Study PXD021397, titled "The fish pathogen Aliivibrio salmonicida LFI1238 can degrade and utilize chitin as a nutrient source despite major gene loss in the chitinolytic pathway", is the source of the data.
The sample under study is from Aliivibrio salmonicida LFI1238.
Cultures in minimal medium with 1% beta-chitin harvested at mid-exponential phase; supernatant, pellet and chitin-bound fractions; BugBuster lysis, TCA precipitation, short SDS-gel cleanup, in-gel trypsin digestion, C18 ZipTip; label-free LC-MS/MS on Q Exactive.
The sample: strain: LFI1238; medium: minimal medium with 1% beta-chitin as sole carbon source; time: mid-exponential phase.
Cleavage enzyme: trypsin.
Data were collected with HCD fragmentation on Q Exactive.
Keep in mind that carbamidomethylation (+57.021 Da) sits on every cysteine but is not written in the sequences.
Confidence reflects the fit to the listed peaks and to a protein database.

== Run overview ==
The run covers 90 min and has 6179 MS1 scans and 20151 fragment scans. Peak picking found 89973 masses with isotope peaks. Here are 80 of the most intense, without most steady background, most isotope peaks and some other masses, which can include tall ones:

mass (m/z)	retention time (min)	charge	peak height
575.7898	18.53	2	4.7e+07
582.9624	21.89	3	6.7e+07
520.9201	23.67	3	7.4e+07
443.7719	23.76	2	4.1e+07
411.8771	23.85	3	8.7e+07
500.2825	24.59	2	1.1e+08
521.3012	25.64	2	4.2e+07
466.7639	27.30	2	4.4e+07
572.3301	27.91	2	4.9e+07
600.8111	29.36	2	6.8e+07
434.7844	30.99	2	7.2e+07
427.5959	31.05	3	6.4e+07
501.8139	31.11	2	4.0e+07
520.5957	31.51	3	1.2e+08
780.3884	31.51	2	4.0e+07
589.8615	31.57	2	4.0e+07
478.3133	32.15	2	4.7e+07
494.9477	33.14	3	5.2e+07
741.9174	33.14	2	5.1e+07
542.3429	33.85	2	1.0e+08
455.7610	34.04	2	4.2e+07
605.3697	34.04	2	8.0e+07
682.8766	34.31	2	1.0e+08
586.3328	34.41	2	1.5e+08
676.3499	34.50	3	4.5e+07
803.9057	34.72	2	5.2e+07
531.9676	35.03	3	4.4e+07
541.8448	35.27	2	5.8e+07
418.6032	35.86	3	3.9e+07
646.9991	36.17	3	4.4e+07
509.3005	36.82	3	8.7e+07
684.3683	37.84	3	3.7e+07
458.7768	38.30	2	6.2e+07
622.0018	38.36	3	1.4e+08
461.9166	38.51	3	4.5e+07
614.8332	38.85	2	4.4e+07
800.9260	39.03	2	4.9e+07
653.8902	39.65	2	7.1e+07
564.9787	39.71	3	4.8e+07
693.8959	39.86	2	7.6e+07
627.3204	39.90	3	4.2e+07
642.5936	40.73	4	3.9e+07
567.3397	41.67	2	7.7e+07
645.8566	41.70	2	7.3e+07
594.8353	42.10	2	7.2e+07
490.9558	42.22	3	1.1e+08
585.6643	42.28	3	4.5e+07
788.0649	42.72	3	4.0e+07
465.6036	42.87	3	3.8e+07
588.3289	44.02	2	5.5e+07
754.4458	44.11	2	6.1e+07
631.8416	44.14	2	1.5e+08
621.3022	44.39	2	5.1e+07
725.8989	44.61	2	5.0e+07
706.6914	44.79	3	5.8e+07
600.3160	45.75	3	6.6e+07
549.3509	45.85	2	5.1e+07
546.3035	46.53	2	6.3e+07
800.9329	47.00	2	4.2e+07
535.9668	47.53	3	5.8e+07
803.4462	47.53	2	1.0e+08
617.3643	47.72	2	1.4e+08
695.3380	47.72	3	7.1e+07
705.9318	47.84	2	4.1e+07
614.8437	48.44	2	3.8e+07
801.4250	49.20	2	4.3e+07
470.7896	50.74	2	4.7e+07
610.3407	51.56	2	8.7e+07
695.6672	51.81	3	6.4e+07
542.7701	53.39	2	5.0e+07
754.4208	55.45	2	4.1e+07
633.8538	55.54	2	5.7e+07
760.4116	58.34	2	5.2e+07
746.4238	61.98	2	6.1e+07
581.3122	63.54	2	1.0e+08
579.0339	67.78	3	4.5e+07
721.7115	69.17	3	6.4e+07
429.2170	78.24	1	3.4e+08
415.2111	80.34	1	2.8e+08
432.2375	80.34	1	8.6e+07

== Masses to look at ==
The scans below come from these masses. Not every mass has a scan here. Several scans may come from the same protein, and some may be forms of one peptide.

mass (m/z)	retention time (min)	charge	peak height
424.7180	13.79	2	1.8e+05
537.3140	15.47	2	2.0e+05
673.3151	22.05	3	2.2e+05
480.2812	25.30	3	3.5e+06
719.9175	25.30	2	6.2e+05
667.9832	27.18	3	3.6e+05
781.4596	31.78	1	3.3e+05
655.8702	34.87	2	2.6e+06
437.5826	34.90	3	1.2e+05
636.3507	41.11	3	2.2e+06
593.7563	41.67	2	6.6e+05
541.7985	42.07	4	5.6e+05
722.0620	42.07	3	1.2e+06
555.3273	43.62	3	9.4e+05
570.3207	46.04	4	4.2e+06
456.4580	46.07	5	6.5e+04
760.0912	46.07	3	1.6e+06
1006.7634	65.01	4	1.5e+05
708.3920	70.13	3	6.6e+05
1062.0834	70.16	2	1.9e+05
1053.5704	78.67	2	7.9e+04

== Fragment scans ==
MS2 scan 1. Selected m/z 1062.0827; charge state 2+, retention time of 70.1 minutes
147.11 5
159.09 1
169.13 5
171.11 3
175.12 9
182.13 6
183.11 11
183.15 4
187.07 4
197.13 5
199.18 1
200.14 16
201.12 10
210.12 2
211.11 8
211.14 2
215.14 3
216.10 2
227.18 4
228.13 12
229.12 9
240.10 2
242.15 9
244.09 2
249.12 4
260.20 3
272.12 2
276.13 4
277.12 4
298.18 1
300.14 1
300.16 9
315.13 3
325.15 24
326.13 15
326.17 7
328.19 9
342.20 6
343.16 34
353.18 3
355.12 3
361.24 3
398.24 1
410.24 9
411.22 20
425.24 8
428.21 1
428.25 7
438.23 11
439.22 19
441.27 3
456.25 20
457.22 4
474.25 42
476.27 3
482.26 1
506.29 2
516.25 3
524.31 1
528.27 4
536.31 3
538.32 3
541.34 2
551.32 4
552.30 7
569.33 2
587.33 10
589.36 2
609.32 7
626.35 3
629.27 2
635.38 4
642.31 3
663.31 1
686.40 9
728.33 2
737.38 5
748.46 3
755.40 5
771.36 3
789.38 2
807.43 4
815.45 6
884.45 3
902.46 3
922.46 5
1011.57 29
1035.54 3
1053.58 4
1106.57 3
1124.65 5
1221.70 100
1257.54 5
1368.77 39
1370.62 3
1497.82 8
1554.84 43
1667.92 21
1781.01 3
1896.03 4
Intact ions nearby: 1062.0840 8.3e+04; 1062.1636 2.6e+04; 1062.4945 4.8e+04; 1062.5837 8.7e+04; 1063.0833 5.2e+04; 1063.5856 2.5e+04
Shortlist: {"QVDILGEFPLPVEVIPMAR": "confident"}
Protein: Ribose-5-phosphate isomerase A (rpiA, B6EKP6)
Assignments:
1221.70,y11
1554.84,y14
474.25,y4
1368.77,y12
343.16,b3
1011.57,y9
325.15,b3-H2O
1667.92,y15
456.25,b4
439.22,b4-NH3
200.14,a2
326.13,b3-NH3
228.13,b2
438.23,b4-H2O
201.12,internal-DI-CO
587.33,y5
686.40,y6
175.12,y1
229.12,internal-DI
328.19,internal-VDI
300.16,internal-LGE
425.24,internal-PVEV
211.11,b2-NH3
1497.82,y13
428.25,a4
326.17,internal-PVE
552.30,b5-NH3
609.32,b6-NH3
342.20,internal-DIL
815.45,y7
1124.65,y10
169.13,internal-PV-CO
755.40,b7
197.13,internal-PV
737.38,b7-H2O
551.32,b5-H2O
1896.03,y17
1053.58,prec-NH3(2+)
457.22,y4-NH3
635.38,internal-PLPVEV
277.12,internal-EF
183.15,internal-PL-CO
249.12,internal-EF-CO
227.18,internal-IL
187.07,internal-GE
884.45,b8-H2O
538.32,internal-PVEVI
1781.01,y16
171.11,internal-LG
626.35,b6
902.46,b8
441.27,internal-VDIL
536.31,internal-PLPVE
210.12,b2-H2O
211.14,internal-PL
541.34,a5
506.29,y9(2+)
569.33,b5
199.18,internal-IL-CO
300.14,internal-PMA

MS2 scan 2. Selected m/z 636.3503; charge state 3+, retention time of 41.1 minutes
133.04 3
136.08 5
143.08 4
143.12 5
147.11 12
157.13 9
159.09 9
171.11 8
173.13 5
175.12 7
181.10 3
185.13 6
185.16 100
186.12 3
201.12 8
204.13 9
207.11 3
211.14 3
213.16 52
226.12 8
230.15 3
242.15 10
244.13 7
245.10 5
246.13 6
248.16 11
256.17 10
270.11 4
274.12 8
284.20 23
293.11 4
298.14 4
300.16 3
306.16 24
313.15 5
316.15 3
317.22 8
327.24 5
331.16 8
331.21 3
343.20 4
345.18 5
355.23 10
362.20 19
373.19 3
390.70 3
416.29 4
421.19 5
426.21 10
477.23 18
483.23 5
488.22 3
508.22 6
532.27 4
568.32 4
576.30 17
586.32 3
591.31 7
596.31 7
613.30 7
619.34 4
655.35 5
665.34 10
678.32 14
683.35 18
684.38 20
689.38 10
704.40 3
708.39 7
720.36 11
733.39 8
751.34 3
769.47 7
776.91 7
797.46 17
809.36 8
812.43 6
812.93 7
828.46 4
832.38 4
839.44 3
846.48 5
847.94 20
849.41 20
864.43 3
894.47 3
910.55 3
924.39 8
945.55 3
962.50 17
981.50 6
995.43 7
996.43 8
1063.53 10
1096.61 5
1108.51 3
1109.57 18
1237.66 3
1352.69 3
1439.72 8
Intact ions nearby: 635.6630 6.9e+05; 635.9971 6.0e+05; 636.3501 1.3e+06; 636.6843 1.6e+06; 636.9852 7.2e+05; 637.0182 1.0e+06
Shortlist: {"IVAAISDKFICIVDNTK": "confident"}
Protein: Ribose-5-phosphate isomerase A (rpiA, B6EKP6)
Assignments:
185.16,a2
213.16,b2
284.20,b3
849.41,y7
847.94,y15(2+)
362.20,y3
1109.57,y9
477.23,y4
576.30,y5
962.50,y8
147.11,y1
720.36,y12(2+)
248.16,y2
689.38,y6
355.23,b4
242.15,internal-VAA
256.17,internal-AAI
157.13,internal-AI-CO
201.12,internal-IS
171.11,internal-VA
274.12,internal-IC
331.16,internal-SDK
1439.72,y12
776.91,y13(2+)
812.93,y14(2+)+i
244.13,internal-DK
246.13,internal-IC-CO
185.13,internal-AI
812.43,y14(2+)
345.18,y3-NH3
421.19,internal-FIC
313.15,internal-SDK-H2O
143.12,internal-VA-CO
327.24,a4
173.13,internal-IS-CO
619.34,y10(2+)
143.08,internal-AA
298.14,internal-ISD-H2O
343.20,internal-AAIS
832.38,y7-NH3
1237.66,y10
133.04,imm C(cam)
839.44,y15-NH3(2+)
373.19,internal-CIV
230.15,y2-H2O
316.15,internal-ISD
488.22,internal-CIVD
1352.69,y11

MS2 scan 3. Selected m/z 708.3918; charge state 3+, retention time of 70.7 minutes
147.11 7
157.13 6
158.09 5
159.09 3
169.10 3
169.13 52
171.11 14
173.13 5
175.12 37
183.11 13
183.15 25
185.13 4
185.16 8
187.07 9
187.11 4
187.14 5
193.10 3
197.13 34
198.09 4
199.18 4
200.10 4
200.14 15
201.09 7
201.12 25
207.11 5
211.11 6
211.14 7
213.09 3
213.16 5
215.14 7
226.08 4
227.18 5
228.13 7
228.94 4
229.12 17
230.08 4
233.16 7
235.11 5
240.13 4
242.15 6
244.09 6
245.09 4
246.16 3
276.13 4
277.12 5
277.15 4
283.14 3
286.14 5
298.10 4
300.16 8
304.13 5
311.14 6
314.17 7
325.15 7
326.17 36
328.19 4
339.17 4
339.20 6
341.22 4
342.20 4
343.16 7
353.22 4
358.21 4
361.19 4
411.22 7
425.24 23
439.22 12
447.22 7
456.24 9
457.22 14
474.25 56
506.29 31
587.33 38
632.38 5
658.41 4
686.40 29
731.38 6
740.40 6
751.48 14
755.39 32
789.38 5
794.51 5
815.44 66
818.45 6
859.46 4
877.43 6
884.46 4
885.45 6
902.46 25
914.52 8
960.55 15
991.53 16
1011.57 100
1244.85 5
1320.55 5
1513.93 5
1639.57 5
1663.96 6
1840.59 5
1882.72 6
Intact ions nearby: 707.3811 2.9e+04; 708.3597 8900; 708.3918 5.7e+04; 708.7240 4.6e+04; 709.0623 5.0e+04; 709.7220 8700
The same neutral mass as scan 1, at another charge. Recurring here: that scan's b8, y1, y4, y5, y6, y7, y9 and y9(2+).
Shortlist: {"QVDILGEFPLPVEVIPMAR": "confident"}
Protein: Ribose-5-phosphate isomerase A (rpiA, B6EKP6)
Assignments:
1011.57,y9
815.44,y7
474.25,y4
169.13,internal-PV-CO
587.33,y5
175.12,y1
326.17,internal-PVE
197.13,internal-PV
755.39,b7
506.29,y9(2+)
686.40,y6
183.15,internal-PL-CO
902.46,b8
201.12,internal-DI-CO
425.24,internal-PVEV
229.12,internal-DI
200.14,a2
457.22,y4-NH3
171.11,internal-LG
439.22,b4-NH3
187.07,internal-GE
456.24,b4
185.16,internal-VI-CO
300.16,internal-LGE
914.52,y8
211.14,internal-PL
228.13,b2
343.16,b3
325.15,b3-H2O
447.22,internal-LGEF
211.11,b2-NH3
740.40,y13-H2O(2+)
213.16,internal-VI
277.12,internal-EF
158.09,y1-NH3
227.18,internal-IL
328.19,internal-VDI
884.46,b8-H2O
199.18,internal-IL-CO
358.21,internal-FPL
342.20,internal-DIL
246.16,y2

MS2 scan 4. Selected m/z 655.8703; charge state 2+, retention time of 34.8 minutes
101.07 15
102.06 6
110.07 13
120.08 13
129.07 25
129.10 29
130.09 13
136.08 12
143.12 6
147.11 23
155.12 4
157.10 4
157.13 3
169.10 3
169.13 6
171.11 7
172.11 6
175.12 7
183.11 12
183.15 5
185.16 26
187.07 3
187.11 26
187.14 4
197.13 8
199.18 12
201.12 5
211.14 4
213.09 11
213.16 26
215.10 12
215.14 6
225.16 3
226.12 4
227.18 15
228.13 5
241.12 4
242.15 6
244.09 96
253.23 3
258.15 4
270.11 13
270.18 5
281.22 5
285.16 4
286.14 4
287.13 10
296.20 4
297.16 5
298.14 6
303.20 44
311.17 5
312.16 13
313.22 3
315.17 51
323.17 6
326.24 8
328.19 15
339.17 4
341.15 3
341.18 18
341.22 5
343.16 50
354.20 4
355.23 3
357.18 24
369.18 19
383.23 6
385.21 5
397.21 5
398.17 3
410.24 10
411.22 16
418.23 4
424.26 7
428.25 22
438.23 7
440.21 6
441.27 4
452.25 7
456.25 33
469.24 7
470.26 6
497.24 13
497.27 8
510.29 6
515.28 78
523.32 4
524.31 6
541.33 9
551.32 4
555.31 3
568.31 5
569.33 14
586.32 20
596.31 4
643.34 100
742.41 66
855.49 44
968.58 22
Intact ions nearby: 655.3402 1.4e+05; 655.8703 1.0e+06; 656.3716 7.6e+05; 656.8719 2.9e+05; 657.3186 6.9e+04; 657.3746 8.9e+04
Shortlist: {"GADVLLVGAPDGVK": "confident"}
Protein: Ribose-5-phosphate isomerase A (rpiA, B6EKP6)
Assignments:
643.34,y7
244.09,b3
515.28,y5
742.41,y8
315.17,a4
343.16,b4
303.20,y3
855.49,y9
456.25,b5
129.10,y1-H2O
185.16,internal-VL-CO
213.16,internal-VL
187.11,internal-DV-CO
129.07,b2
147.11,y1
968.58,y10
428.25,y9(2+)
586.32,y6
369.18,internal-PDGV
101.07,a2
227.18,internal-LL
328.19,internal-DVL
569.33,b6
130.09,y1-NH3
270.11,internal-PDG
215.10,internal-DV
199.18,internal-LL-CO
213.09,internal-PD
541.33,a6
326.24,internal-VLL
497.27,y5-H2O
438.23,b5-H2O
568.31,y6-H2O
341.22,internal-LVGA
270.18,internal-LVG
228.13,internal-VGA
286.14,internal-ADV
226.12,internal-GAP
157.10,internal-VG
551.32,b6-H2O
441.27,internal-DVLL
418.23,y4
341.15,internal-GAPD
187.07,internal-AD
169.10,internal-AP

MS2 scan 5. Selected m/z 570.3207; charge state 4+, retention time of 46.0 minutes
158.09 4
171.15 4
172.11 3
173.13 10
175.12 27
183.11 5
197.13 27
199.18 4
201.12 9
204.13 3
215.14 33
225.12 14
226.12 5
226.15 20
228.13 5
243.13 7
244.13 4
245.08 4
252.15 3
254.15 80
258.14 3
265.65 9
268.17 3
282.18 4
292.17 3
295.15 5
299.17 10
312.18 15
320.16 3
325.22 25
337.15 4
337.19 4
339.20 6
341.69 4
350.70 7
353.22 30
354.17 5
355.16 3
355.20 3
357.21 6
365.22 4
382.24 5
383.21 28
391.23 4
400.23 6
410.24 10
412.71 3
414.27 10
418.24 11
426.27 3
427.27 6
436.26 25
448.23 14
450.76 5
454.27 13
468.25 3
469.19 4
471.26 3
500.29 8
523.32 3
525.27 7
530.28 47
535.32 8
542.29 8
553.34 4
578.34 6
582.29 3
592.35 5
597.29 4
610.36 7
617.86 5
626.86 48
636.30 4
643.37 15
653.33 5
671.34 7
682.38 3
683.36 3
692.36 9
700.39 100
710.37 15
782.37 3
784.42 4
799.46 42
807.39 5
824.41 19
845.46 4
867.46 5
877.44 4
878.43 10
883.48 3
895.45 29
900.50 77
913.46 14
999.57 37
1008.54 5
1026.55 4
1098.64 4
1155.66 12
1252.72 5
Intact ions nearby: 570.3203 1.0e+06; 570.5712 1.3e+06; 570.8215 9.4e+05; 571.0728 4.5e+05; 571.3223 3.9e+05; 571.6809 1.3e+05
Shortlist: {"ELEDKINALPGVVTVGLFAHR": "confident"}
Protein: Ribose-5-phosphate isomerase A (rpiA, B6EKP6)
Assignments:
700.39,y6
254.15,internal-PGV
900.50,y8
626.86,y12(2+)
530.28,y4
799.46,y7
999.57,y9
215.14,a2
353.22,internal-PGVV
895.45,b8-H2O
383.21,y3
175.12,y1
824.41,b7-H2O
312.18,y2
710.37,b6-H2O
643.37,y5
225.12,b2-H2O
448.23,b8-H2O(2+)
913.46,b8
454.27,internal-PGVVT
1155.66,y11
418.24,y12(3+)
173.13,internal-VT-CO
299.17,internal-INA
265.65,y4(2+)
201.12,internal-VT
500.29,y9(2+)
243.13,b2
350.70,y6(2+)
578.34,y11(2+)
339.20,internal-ALPG
427.27,internal-KINA
357.21,internal-DKI
400.23,y7(2+)
354.17,b3-H2O
450.76,y8(2+)
183.11,internal-VT-H2O
295.15,y2-NH3
1252.72,y12
1008.54,b9-H2O
617.86,y12-H2O(2+)
228.13,internal-IN
597.29,b5-H2O
469.19,b4-H2O
282.18,internal-ALP
244.13,internal-DK
245.08,internal-ED
1026.55,b9
158.09,y1-NH3
1098.64,y10
553.34,internal-PGVVTV
883.48,y8-NH3
471.26,internal-DKIN
683.36,y6-NH3
412.71,b7-H2O(2+)
258.14,internal-TVG
268.17,internal-LPG

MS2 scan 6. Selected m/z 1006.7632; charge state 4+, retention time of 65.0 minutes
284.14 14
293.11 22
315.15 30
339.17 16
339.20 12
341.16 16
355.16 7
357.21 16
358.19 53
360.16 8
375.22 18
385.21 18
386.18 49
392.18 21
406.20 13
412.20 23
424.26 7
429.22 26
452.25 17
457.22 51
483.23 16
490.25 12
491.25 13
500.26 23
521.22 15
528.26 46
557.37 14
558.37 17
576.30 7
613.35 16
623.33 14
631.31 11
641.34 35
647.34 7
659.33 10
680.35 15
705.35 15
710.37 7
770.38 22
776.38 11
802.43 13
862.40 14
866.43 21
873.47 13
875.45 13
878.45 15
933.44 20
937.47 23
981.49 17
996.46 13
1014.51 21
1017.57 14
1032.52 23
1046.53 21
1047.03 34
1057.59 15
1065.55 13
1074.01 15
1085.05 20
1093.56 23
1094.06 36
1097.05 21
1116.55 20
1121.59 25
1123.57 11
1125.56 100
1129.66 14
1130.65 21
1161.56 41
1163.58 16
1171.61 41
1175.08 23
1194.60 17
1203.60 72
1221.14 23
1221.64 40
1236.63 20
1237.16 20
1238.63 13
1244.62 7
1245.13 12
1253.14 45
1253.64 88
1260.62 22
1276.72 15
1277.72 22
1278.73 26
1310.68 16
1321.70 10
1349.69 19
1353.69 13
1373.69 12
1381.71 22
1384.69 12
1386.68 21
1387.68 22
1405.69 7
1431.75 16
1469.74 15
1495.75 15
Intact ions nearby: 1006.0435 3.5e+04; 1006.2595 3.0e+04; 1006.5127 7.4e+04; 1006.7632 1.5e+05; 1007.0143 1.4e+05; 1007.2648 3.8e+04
Shortlist: {"AAGWAALEYVEVGSIVGVGTGSTVNHFIDALATM(+15.99)KDDIK isolated at M+2": "confident"}
Protein: Ribose-5-phosphate isomerase A (rpiA, B6EKP6)
Assignments:
1125.56,y21(2+)
1253.64,y24(2+)+i
1203.60,y23(2+)
358.19,a4
457.22,b5
386.18,b4
528.26,b6
1253.14,y24(2+)
1161.56,b11
1171.61,y23-CH4SO(2+)
1221.64,y24-CH4SO(2+)+i
1094.06,y21-CH4SO(2+)+i
641.34,b7
1047.03,y19(2+)+i
315.15,internal-AGW
429.22,a5
1121.59,y10
937.47,y8
1093.56,y21-CH4SO(2+)
1221.14,y24-CH4SO(2+)
1032.52,b10
1175.08,y22(2+)
500.26,a6
770.38,b8
1387.68,b14-H2O+i
1381.71,y27(2+)
1260.62,b12
293.11,internal-EY
866.43,y7
1046.53,y19(2+)
1014.51,b10-H2O
1097.05,y20(2+)
392.18,internal-EYV
1386.68,b14-H2O
933.44,b9
1116.55,y21-H2O(2+)
1349.69,y12
385.21,internal-AALE
375.22,y3
1194.60,y23-H2O(2+)
613.35,a7
357.21,y3-H2O
1057.59,y10-CH4SO
1495.75,y29(2+)
521.22,internal-EYVE
623.33,b7-H2O
802.43,y7-CH4SO
491.25,internal-YVEV
873.47,y8-CH4SO
406.20,internal-LEY
1245.13,y24-NH3(2+)+i
490.25,y4
1244.62,y24-NH3(2+)

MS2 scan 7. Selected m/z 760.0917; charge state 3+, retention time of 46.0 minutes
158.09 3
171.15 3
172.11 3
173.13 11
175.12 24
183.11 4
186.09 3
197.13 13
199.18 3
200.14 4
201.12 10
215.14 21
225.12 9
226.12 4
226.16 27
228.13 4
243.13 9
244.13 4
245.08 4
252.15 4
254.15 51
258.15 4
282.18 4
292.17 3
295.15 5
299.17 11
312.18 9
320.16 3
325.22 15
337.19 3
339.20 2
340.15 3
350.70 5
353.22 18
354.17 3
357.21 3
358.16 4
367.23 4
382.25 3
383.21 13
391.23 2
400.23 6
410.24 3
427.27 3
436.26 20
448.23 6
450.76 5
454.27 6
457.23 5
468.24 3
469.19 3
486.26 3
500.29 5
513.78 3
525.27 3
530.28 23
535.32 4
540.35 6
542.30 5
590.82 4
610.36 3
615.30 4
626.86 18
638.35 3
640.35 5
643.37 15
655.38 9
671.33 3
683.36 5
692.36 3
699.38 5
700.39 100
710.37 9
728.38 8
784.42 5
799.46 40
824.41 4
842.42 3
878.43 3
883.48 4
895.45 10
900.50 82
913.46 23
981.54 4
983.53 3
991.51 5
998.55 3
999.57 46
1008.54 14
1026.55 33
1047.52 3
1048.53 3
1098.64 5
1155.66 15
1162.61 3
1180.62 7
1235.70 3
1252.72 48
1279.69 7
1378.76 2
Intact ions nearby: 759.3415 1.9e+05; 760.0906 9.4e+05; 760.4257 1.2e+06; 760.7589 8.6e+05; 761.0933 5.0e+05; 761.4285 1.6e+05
Same neutral mass as scan 5, at another charge and at about the same time. The peaks in common include that scan's y8, y8(2+), y9, y9(2+), y10, y11, y12 and y12(2+).
Shortlist: {"ELEDKINALPGVVTVGLFAHR": "confident"}
Protein: Ribose-5-phosphate isomerase A (rpiA, B6EKP6)
Assignments:
700.39,y6
900.50,y8
254.15,internal-PGV
1252.72,y12
999.57,y9
799.46,y7
1026.55,b9
175.12,y1
530.28,y4
913.46,b8
215.14,a2
353.22,internal-PGVV
626.86,y12(2+)
1155.66,y11
643.37,y5
1008.54,b9-H2O
383.21,y3
299.17,internal-INA
173.13,internal-VT-CO
201.12,internal-VT
895.45,b8-H2O
312.18,y2
225.12,b2-H2O
710.37,b6-H2O
243.13,b2
728.38,b6
1180.62,b11
1279.69,b12
454.27,internal-PGVVT
400.23,y7(2+)
448.23,b8-H2O(2+)
1098.64,y10
500.29,y9(2+)
295.15,y2-NH3
350.70,y6(2+)
450.76,y8(2+)
683.36,y6-NH3
640.35,b12(2+)
457.23,b8(2+)
183.11,internal-VT-H2O
244.13,internal-DK
228.13,internal-IN
358.16,internal-LED
200.14,internal-IN-CO
883.48,y8-NH3
590.82,b11(2+)
615.30,b5
824.41,b7-H2O
245.08,internal-ED
282.18,internal-ALP
258.15,internal-TVG
367.23,internal-LPGV
340.15,internal-LED-H2O
354.17,b3-H2O
158.09,y1-NH3
842.42,b7
1162.61,b11-H2O
186.09,internal-NA
427.27,internal-KINA
469.19,b4-H2O
998.55,a9
357.21,internal-DKI
486.26,internal-LEDK
513.78,b9(2+)
339.20,internal-ALPG
1378.76,b13

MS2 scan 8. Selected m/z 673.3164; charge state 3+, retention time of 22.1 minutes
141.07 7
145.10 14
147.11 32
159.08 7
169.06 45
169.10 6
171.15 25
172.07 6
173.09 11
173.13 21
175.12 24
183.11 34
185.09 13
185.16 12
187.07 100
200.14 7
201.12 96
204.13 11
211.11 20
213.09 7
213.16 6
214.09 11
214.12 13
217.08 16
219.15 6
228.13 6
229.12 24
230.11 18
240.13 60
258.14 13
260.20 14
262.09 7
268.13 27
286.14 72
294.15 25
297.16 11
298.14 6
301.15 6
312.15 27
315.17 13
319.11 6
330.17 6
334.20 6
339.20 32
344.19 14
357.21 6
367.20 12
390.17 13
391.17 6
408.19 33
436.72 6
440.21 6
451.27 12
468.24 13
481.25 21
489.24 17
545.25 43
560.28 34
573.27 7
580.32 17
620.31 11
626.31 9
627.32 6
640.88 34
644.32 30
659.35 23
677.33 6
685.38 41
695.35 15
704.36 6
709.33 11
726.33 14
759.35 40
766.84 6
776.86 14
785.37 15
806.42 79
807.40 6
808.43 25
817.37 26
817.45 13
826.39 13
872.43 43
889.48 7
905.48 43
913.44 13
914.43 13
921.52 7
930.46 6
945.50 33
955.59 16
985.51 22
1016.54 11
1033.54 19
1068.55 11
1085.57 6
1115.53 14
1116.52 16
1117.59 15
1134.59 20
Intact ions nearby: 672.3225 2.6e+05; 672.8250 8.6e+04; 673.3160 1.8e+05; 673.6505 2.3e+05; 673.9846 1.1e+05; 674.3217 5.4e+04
Shortlist: {"EGVVTDNGNM(+15.99)ILDVHNM(+15.99)K": "confident"}
Protein: Ribose-5-phosphate isomerase A (rpiA, B6EKP6)
Assignments:
187.07,b2
286.14,b3
169.06,b2-H2O
545.25,y4
872.43,y7
759.35,y6
408.19,y3
147.11,y1
644.32,y5
268.13,b3-H2O
817.37,y14(2+)
808.43,y7-CH4SO
294.15,y2
985.51,y8
481.25,y4-CH4SO
580.32,y5-CH4SO
489.24,internal-M(+15.99)ILD
1116.52,y9-NH3+i
785.37,y14-CH4SO(2+)
695.35,y6-CH4SO
1115.53,y9-NH3
344.19,y3-CH4SO
258.14,a3
468.24,b5-H2O
367.20,b4-H2O
709.33,y12(2+)
1068.55,y9-CH4SO
159.08,a2
921.52,y8-CH4SO
677.33,y12-CH4SO(2+)
391.17,y3-NH3
766.84,y13(2+)
357.21,internal-GVVT
436.72,y7(2+)
319.11,internal-GNM(+15.99)

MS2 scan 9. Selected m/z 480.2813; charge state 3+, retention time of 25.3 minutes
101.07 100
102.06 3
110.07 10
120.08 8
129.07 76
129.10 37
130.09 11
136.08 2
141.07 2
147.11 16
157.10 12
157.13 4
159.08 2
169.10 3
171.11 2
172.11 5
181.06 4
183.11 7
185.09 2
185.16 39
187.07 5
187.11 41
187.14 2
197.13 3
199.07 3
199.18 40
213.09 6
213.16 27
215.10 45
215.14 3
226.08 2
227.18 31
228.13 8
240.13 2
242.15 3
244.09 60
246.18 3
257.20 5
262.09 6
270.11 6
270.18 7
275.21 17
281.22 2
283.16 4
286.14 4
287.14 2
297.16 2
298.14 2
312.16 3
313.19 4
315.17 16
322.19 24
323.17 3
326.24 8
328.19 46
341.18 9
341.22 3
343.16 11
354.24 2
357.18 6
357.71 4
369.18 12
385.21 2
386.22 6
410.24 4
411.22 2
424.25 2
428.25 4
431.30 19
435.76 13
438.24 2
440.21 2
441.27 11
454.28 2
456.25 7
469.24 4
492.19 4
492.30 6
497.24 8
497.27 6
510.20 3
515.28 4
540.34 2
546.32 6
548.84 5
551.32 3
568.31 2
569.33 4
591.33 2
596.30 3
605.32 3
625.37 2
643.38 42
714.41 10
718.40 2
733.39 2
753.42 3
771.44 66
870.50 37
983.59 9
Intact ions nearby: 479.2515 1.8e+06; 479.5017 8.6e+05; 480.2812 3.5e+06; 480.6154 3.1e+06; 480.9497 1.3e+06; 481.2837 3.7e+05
Against scan 4, the neutral mass is about 128.10 Da heavier. Recurring here: that scan's b2, b3, b4, b5, b6 and y1. Shifted by that mass: that scan's y3 to 431.30 (y4 here), y4 to 546.32 (y5 here), y5 to 643.38 (y6 here), y6 to 714.41 (y7 here), y7 to 771.44 (y8 here).
Shortlist: {"GADVLLVGAPDGVKK": "confident"}
Protein: Ribose-5-phosphate isomerase A (rpiA, B6EKP6)
Assignments:
101.07,a2
129.07,b2
771.44,y8
244.09,b3
328.19,internal-DVL
215.10,internal-DV
643.38,y6
187.11,internal-DV-CO
199.18,internal-LL-CO
185.16,internal-VL-CO
870.50,y9
129.10,y1-H2O
227.18,internal-LL
213.16,internal-VL
322.19,y6(2+)
431.30,y4
275.21,y2
315.17,a4
147.11,y1
435.76,y9(2+)
157.10,internal-VG
369.18,internal-PDGV
130.09,y1-NH3
343.16,b4
441.27,internal-DVLL
714.41,y7
983.59,y10
326.24,internal-VLL
228.13,internal-VGA
456.25,b5
270.18,internal-LVG
386.22,y8(2+)
270.11,internal-PDG
213.09,internal-PD
546.32,y5
497.27,internal-PDGVK
492.30,y10(2+)
548.84,y11(2+)
257.20,y2-H2O
187.07,internal-AD
313.19,y6-H2O(2+)
428.25,a5
569.33,b6
286.14,internal-ADV
357.71,y7(2+)
169.10,internal-AP
341.22,internal-LVGA
753.42,y8-H2O
551.32,b6-H2O
625.37,y6-H2O
438.24,b5-H2O
226.08,b3-H2O
185.09,internal-PD-CO
159.08,internal-AD-CO

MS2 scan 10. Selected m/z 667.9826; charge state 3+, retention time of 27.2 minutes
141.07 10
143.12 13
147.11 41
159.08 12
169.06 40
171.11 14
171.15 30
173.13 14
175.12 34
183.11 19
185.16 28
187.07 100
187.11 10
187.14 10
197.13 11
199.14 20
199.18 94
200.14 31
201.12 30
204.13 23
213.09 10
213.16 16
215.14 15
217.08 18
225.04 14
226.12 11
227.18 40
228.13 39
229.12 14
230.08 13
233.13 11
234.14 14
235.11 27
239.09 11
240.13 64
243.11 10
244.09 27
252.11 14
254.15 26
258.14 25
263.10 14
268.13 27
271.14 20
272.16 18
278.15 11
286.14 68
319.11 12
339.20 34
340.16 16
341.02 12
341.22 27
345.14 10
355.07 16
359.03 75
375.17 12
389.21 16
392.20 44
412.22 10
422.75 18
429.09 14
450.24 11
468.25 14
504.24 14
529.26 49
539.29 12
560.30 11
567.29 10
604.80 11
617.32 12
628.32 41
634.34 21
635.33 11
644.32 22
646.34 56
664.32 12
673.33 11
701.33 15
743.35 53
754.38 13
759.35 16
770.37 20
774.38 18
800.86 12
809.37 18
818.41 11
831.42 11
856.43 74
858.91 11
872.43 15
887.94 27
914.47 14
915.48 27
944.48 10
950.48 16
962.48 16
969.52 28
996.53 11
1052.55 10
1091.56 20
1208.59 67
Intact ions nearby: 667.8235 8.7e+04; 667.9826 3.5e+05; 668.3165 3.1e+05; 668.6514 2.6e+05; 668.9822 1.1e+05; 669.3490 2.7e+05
Compared with scan 8, the neutral mass is about 16.00 Da lighter. Recurring here: that scan's b2, b3 and y1. Moved by the same mass: scan 8's y3 to 392.20, y4 to 529.26, y5 to 628.32, y6 to 743.35, y7 to 856.43.
Shortlist: {"EGVVTDNGNM(+15.99)ILDVHNMK": "confident"}
Protein: Ribose-5-phosphate isomerase A (rpiA, B6EKP6)
Assignments:
187.07,b2
856.43,y7
286.14,b3
743.35,y6
529.26,y4
392.20,y3
147.11,y1
628.32,y5
169.06,b2-H2O
969.52,y8
268.13,b3-H2O
258.14,a3
644.32,y11(2+)
809.37,y14(2+)
701.33,y12(2+)
468.25,b5-H2O
800.86,y14-NH3(2+)
375.17,y3-NH3
159.08,a2
319.11,internal-GNM(+15.99)
858.91,y15(2+)
278.15,y2
1052.55,y9-CH4SO

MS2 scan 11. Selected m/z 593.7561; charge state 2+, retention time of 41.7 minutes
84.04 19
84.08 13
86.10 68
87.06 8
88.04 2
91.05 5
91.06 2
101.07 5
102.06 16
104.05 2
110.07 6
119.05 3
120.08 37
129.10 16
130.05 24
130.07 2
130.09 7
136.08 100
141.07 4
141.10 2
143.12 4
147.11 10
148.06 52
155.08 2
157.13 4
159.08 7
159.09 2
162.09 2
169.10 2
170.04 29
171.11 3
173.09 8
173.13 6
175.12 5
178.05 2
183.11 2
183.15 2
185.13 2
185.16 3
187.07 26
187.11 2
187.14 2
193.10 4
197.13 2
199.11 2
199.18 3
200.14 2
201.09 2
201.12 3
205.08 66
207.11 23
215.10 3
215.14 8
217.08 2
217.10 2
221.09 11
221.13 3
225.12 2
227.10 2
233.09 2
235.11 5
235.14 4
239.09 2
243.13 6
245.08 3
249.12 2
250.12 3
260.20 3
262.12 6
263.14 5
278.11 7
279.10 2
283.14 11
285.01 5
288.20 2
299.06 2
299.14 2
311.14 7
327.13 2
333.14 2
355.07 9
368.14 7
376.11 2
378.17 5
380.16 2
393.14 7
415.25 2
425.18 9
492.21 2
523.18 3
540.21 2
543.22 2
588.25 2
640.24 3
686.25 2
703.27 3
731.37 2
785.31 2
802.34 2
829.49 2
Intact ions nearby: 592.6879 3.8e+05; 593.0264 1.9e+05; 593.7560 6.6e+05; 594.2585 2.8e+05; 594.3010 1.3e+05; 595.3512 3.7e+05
Shortlist: unassigned

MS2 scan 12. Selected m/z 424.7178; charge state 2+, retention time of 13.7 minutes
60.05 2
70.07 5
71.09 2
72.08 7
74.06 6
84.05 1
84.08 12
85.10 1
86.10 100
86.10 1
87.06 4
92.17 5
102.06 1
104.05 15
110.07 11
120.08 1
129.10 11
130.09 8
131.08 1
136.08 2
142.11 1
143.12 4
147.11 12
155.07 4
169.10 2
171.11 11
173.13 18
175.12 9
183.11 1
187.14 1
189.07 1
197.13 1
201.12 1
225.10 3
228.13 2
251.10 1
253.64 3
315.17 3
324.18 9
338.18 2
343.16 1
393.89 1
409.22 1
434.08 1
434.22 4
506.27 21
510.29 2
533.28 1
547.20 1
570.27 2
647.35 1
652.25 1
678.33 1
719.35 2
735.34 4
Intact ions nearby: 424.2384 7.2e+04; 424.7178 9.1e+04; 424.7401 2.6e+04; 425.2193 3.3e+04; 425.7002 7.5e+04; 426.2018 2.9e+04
Shortlist: {"LGGDPAYR": "confident"}
Protein: Ribose-5-phosphate isomerase A (rpiA, B6EKP6)
Assignments:
86.10,imm L/I
506.27,y4
171.11,b2
175.12,y1
70.07,imm P
735.34,y7
143.12,a2
253.64,y4(2+)
338.18,y2
228.13,b3
169.10,internal-PA
136.08,imm Y
409.22,y3
678.33,y6
343.16,b4

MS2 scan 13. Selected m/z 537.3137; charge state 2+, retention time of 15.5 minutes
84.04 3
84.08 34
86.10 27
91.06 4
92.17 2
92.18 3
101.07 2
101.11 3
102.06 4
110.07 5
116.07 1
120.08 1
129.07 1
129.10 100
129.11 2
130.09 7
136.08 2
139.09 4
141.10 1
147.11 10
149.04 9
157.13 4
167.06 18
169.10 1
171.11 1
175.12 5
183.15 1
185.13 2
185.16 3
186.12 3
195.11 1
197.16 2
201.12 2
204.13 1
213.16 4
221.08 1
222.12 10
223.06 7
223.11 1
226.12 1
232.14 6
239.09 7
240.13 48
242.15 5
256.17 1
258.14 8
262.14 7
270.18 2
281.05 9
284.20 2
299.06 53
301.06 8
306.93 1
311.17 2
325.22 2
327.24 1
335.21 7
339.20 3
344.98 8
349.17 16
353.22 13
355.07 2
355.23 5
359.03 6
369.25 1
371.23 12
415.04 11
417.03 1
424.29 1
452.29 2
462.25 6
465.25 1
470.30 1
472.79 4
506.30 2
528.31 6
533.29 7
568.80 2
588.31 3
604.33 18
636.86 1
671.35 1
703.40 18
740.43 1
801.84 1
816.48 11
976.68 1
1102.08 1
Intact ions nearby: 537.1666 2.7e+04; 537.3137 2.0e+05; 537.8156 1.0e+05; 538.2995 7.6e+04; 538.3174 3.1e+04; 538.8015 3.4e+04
Shortlist: {"EKIVAAISDK": "confident"}
Protein: Ribose-5-phosphate isomerase A (rpiA, B6EKP6)
Assignments:
129.10,y1-H2O
240.13,b2-H2O
84.08,imm K-NH3
86.10,imm L/I
703.40,y7
604.33,y6
349.17,y3
353.22,b3-H2O
371.23,b3
816.48,y8
147.11,y1
258.14,b2
533.29,y5
130.09,y1-NH3
262.14,y2
528.31,prec-H2O(2+)
462.25,y4
355.23,internal-IVAA
242.15,internal-VAA
102.06,a1
472.79,y9(2+)
84.04,imm E-H2O
101.11,imm K
284.20,internal-IVA
452.29,b4-H2O
470.30,b4
256.17,internal-AAI

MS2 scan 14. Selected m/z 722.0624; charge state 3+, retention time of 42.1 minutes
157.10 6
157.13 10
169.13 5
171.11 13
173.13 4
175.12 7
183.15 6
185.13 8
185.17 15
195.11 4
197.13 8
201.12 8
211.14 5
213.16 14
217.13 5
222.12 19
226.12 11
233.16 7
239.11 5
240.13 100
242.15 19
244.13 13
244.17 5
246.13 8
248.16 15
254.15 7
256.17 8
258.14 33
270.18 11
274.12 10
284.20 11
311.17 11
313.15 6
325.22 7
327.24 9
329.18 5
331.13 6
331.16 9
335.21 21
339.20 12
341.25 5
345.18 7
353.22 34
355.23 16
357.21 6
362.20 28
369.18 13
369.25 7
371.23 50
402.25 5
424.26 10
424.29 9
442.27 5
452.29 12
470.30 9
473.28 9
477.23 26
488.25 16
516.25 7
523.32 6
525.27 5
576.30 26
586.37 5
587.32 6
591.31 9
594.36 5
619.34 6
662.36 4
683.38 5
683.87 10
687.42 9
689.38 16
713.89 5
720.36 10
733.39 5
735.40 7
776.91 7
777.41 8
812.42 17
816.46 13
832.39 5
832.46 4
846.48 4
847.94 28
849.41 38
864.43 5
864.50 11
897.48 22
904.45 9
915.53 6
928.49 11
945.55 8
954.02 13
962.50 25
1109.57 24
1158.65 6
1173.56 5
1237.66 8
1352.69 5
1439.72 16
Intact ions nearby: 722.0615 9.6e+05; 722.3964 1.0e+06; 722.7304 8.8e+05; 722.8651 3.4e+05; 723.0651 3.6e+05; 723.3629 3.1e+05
Compared with scan 2, the neutral mass is about 257.14 Da heavier. Shared peaks include that scan's y10, y10(2+), y11, y12, y12(2+), y13(2+), y14(2+) and y15(2+). Moved by the same mass: scan 2's b2 to 470.30 (b4 here).
Shortlist: {"EKIVAAISDKFICIVDNTK": "confident"}
Protein: Ribose-5-phosphate isomerase A (rpiA, B6EKP6)
Assignments:
240.13,b2-H2O
371.23,b3
849.41,y7
353.22,b3-H2O
258.14,b2
362.20,y3
847.94,y15(2+)
576.30,y5
477.23,y4
962.50,y8
1109.57,y9
897.48,y16(2+)
242.15,internal-VAA
812.42,y14(2+)
355.23,internal-IVAA
689.38,y6
1439.72,y12
248.16,y2
185.17,internal-IV-CO
213.16,internal-IV
244.13,internal-DK
954.02,y17(2+)
171.11,internal-VA
452.29,b4-H2O
284.20,internal-IVA
720.36,y12(2+)
274.12,internal-IC
157.13,internal-AI-CO
331.16,internal-SDK
470.30,b4
201.12,internal-IS
246.13,internal-IC-CO
777.41,y13(2+)+i
1237.66,y10
185.13,internal-AI
256.17,internal-AAI
776.91,y13(2+)
345.18,y3-NH3
331.13,internal-DNT
619.34,y10(2+)
313.15,internal-SDK-H2O
523.32,b5-H2O
1352.69,y11
832.39,y7-NH3
594.36,b6-H2O
341.25,internal-KIV
173.13,internal-IS-CO

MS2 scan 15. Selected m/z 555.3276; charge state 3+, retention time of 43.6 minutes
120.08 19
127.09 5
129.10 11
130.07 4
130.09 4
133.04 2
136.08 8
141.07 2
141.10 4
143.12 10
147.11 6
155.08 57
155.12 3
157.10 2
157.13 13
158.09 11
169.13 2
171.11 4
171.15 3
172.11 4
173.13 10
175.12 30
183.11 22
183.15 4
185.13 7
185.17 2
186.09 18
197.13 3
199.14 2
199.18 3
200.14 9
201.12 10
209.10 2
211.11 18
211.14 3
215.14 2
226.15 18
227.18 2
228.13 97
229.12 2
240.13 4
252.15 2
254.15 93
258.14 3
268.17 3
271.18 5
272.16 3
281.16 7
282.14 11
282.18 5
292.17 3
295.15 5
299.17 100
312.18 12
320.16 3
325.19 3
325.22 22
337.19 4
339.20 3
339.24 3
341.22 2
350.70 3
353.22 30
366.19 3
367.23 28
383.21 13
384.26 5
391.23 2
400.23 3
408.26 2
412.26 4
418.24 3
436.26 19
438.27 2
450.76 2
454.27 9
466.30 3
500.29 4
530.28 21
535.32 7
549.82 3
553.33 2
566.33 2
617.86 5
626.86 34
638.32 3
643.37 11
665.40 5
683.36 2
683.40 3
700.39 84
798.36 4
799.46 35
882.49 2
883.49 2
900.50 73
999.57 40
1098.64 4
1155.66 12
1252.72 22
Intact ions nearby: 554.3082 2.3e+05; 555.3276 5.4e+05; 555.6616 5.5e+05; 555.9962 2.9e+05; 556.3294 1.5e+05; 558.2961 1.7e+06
Compared with scan 7, the neutral mass is about 614.29 Da lighter. Recurring here: scan 7's y8, y8(2+), y9, y9(2+), y10, y11, y12 and y12(2+). Shifted by that mass: that scan's b7 to 228.13 (b2 here), b8 to 299.17 (b3 here), b9 to 412.26 (b4 here), b11 to 566.33 (b6 here), b12 to 665.40 (b7 here).
Shortlist: {"INALPGVVTVGLFAHR": "confident"}
Protein: Ribose-5-phosphate isomerase A (rpiA, B6EKP6)
Assignments:
299.17,b3
228.13,b2
254.15,internal-PGV
700.39,y6
900.50,y8
155.08,internal-PG
999.57,y9
799.46,y7
626.86,y12(2+)
353.22,internal-PGVV
175.12,y1
367.23,internal-LPGV
1252.72,y12
183.11,internal-VT-H2O
530.28,y4
120.08,imm F
211.11,b2-NH3
186.09,internal-NA
157.13,internal-AL-CO
383.21,y3
312.18,y2
1155.66,y11
158.09,y1-NH3
643.37,y5
282.14,b3-NH3
129.10,internal-GV-CO
173.13,internal-VT-CO
143.12,internal-GL-CO
201.12,internal-VT
454.27,internal-PGVVT
200.14,a2
281.16,b3-H2O
185.13,internal-AL
665.40,b7
295.15,y2-NH3
617.86,y12-H2O(2+)
271.18,a3
282.18,internal-ALP
127.09,internal-PG-CO
384.26,a4
171.11,internal-GL
1098.64,y10
240.13,internal-TVG-H2O
412.26,b4
500.29,y9(2+)
183.15,internal-LP-CO
268.17,internal-LPG
171.15,internal-VV-CO
211.14,internal-LP
339.20,internal-ALPG
350.70,y6(2+)
549.82,y10(2+)
683.40,y13(2+)
400.23,y7(2+)
258.14,internal-TVG
366.19,y3-NH3
683.36,y6-NH3
553.33,internal-PGVVTV
883.49,y8-NH3
199.14,internal-VV
882.49,y8-H2O
209.10,internal-AH
566.33,b6
157.10,internal-GV
450.76,y8(2+)

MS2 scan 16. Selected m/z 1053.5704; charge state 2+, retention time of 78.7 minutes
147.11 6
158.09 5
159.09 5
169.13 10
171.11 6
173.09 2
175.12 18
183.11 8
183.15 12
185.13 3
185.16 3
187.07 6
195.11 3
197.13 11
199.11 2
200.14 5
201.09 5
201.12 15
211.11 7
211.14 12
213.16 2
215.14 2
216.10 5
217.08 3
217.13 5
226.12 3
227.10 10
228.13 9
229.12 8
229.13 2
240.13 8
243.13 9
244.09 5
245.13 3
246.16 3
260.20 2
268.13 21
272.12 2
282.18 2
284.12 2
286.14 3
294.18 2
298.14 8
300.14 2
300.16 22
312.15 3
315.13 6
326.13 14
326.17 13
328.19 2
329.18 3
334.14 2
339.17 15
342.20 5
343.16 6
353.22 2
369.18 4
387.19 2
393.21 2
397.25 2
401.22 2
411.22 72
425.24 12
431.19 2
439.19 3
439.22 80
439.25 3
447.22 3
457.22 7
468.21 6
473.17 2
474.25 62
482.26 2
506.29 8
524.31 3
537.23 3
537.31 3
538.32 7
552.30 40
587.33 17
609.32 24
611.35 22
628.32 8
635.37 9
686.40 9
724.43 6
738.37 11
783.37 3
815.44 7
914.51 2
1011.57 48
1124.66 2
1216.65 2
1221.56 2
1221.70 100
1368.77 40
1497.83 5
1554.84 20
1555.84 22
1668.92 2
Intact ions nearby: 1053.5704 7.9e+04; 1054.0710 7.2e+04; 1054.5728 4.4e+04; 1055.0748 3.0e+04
Against scan 1, the neutral mass is about 17.02 Da lighter. Shared peaks include scan 1's y6, y7, y9, y9(2+), y10, y11, y12 and y14. Shifted by that mass: scan 1's b2 to 211.11, b3 to 326.13, b4 to 439.22, b5 to 552.30, b6 to 609.32.
Shortlist: {"(-17.03)-QVDILGEFPLPVEVIPMAR": "confident"}
Protein: Ribose-5-phosphate isomerase A (rpiA, B6EKP6)
Assignments:
1221.70,y11
439.22,b4
411.22,a4
474.25,y4
1011.57,y9
552.30,b5
1368.77,y12
609.32,b6
611.35,y11(2+)
300.16,internal-LGE
1555.84,y14+i
1554.84,y14
175.12,y1
587.33,y5
201.12,internal-DI-CO
326.13,b3
326.17,internal-PVE
425.24,internal-PVEV
183.15,internal-PL-CO
211.14,internal-PL
738.37,b7
197.13,internal-PV
169.13,internal-PV-CO
686.40,y6
635.37,internal-PLPVEV
229.12,internal-DI
183.11,a2
506.29,y9(2+)
298.14,a3
457.22,y4-NH3
538.32,internal-PVEVI
211.11,b2
815.44,y7
187.07,internal-GE
171.11,internal-LG
342.20,internal-DIL
158.09,y1-NH3
217.13,internal-FP-CO
185.16,internal-VI-CO
524.31,a5
245.13,internal-FP
246.16,y2
447.22,internal-LGEF
300.14,internal-PMA
229.13,y2-NH3
914.51,y8
334.14,internal-GEF
1124.66,y10
213.16,internal-VI
328.19,internal-VDI
431.19,internal-GEFP

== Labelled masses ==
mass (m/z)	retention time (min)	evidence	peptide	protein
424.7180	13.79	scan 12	LGGDPAYR	rpiA
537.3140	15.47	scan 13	EKIVAAISDK	rpiA
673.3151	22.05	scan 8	EGVVTDNGNM(+15.99)ILDVHNM(+15.99)K	rpiA
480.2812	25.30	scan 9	GADVLLVGAPDGVKK	rpiA
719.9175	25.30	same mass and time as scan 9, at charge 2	GADVLLVGAPDGVKK	rpiA
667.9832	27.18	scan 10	EGVVTDNGNM(+15.99)ILDVHNMK	rpiA
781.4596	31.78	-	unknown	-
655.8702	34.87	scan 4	GADVLLVGAPDGVK	rpiA
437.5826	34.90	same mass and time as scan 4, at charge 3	GADVLLVGAPDGVK	rpiA
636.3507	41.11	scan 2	IVAAISDKFICIVDNTK	rpiA
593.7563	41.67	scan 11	unknown	-
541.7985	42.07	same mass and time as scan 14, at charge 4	EKIVAAISDKFICIVDNTK	rpiA
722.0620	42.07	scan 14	EKIVAAISDKFICIVDNTK	rpiA
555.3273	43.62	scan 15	INALPGVVTVGLFAHR	rpiA
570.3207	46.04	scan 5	ELEDKINALPGVVTVGLFAHR	rpiA
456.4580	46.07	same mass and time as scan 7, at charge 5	ELEDKINALPGVVTVGLFAHR	rpiA
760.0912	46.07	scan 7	ELEDKINALPGVVTVGLFAHR	rpiA
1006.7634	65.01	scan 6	AAGWAALEYVEVGSIVGVGTGSTVNHFIDALATM(+15.99)KDDIK isolated at M+2	rpiA
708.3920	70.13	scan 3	QVDILGEFPLPVEVIPMAR	rpiA
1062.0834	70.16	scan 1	QVDILGEFPLPVEVIPMAR	rpiA
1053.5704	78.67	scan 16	(-17.03)-QVDILGEFPLPVEVIPMAR	rpiA

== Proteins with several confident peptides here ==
- Scans 1, 2, 3, 4, 5, 6, 7, 8, 9, 10, 12, 13, 14, 15 and 16: 11 peptides of Ribose-5-phosphate isomerase A (rpiA, B6EKP6). These scans cover residues 9-47, 103-140, 150-175 and 181-216 of its 218 residues.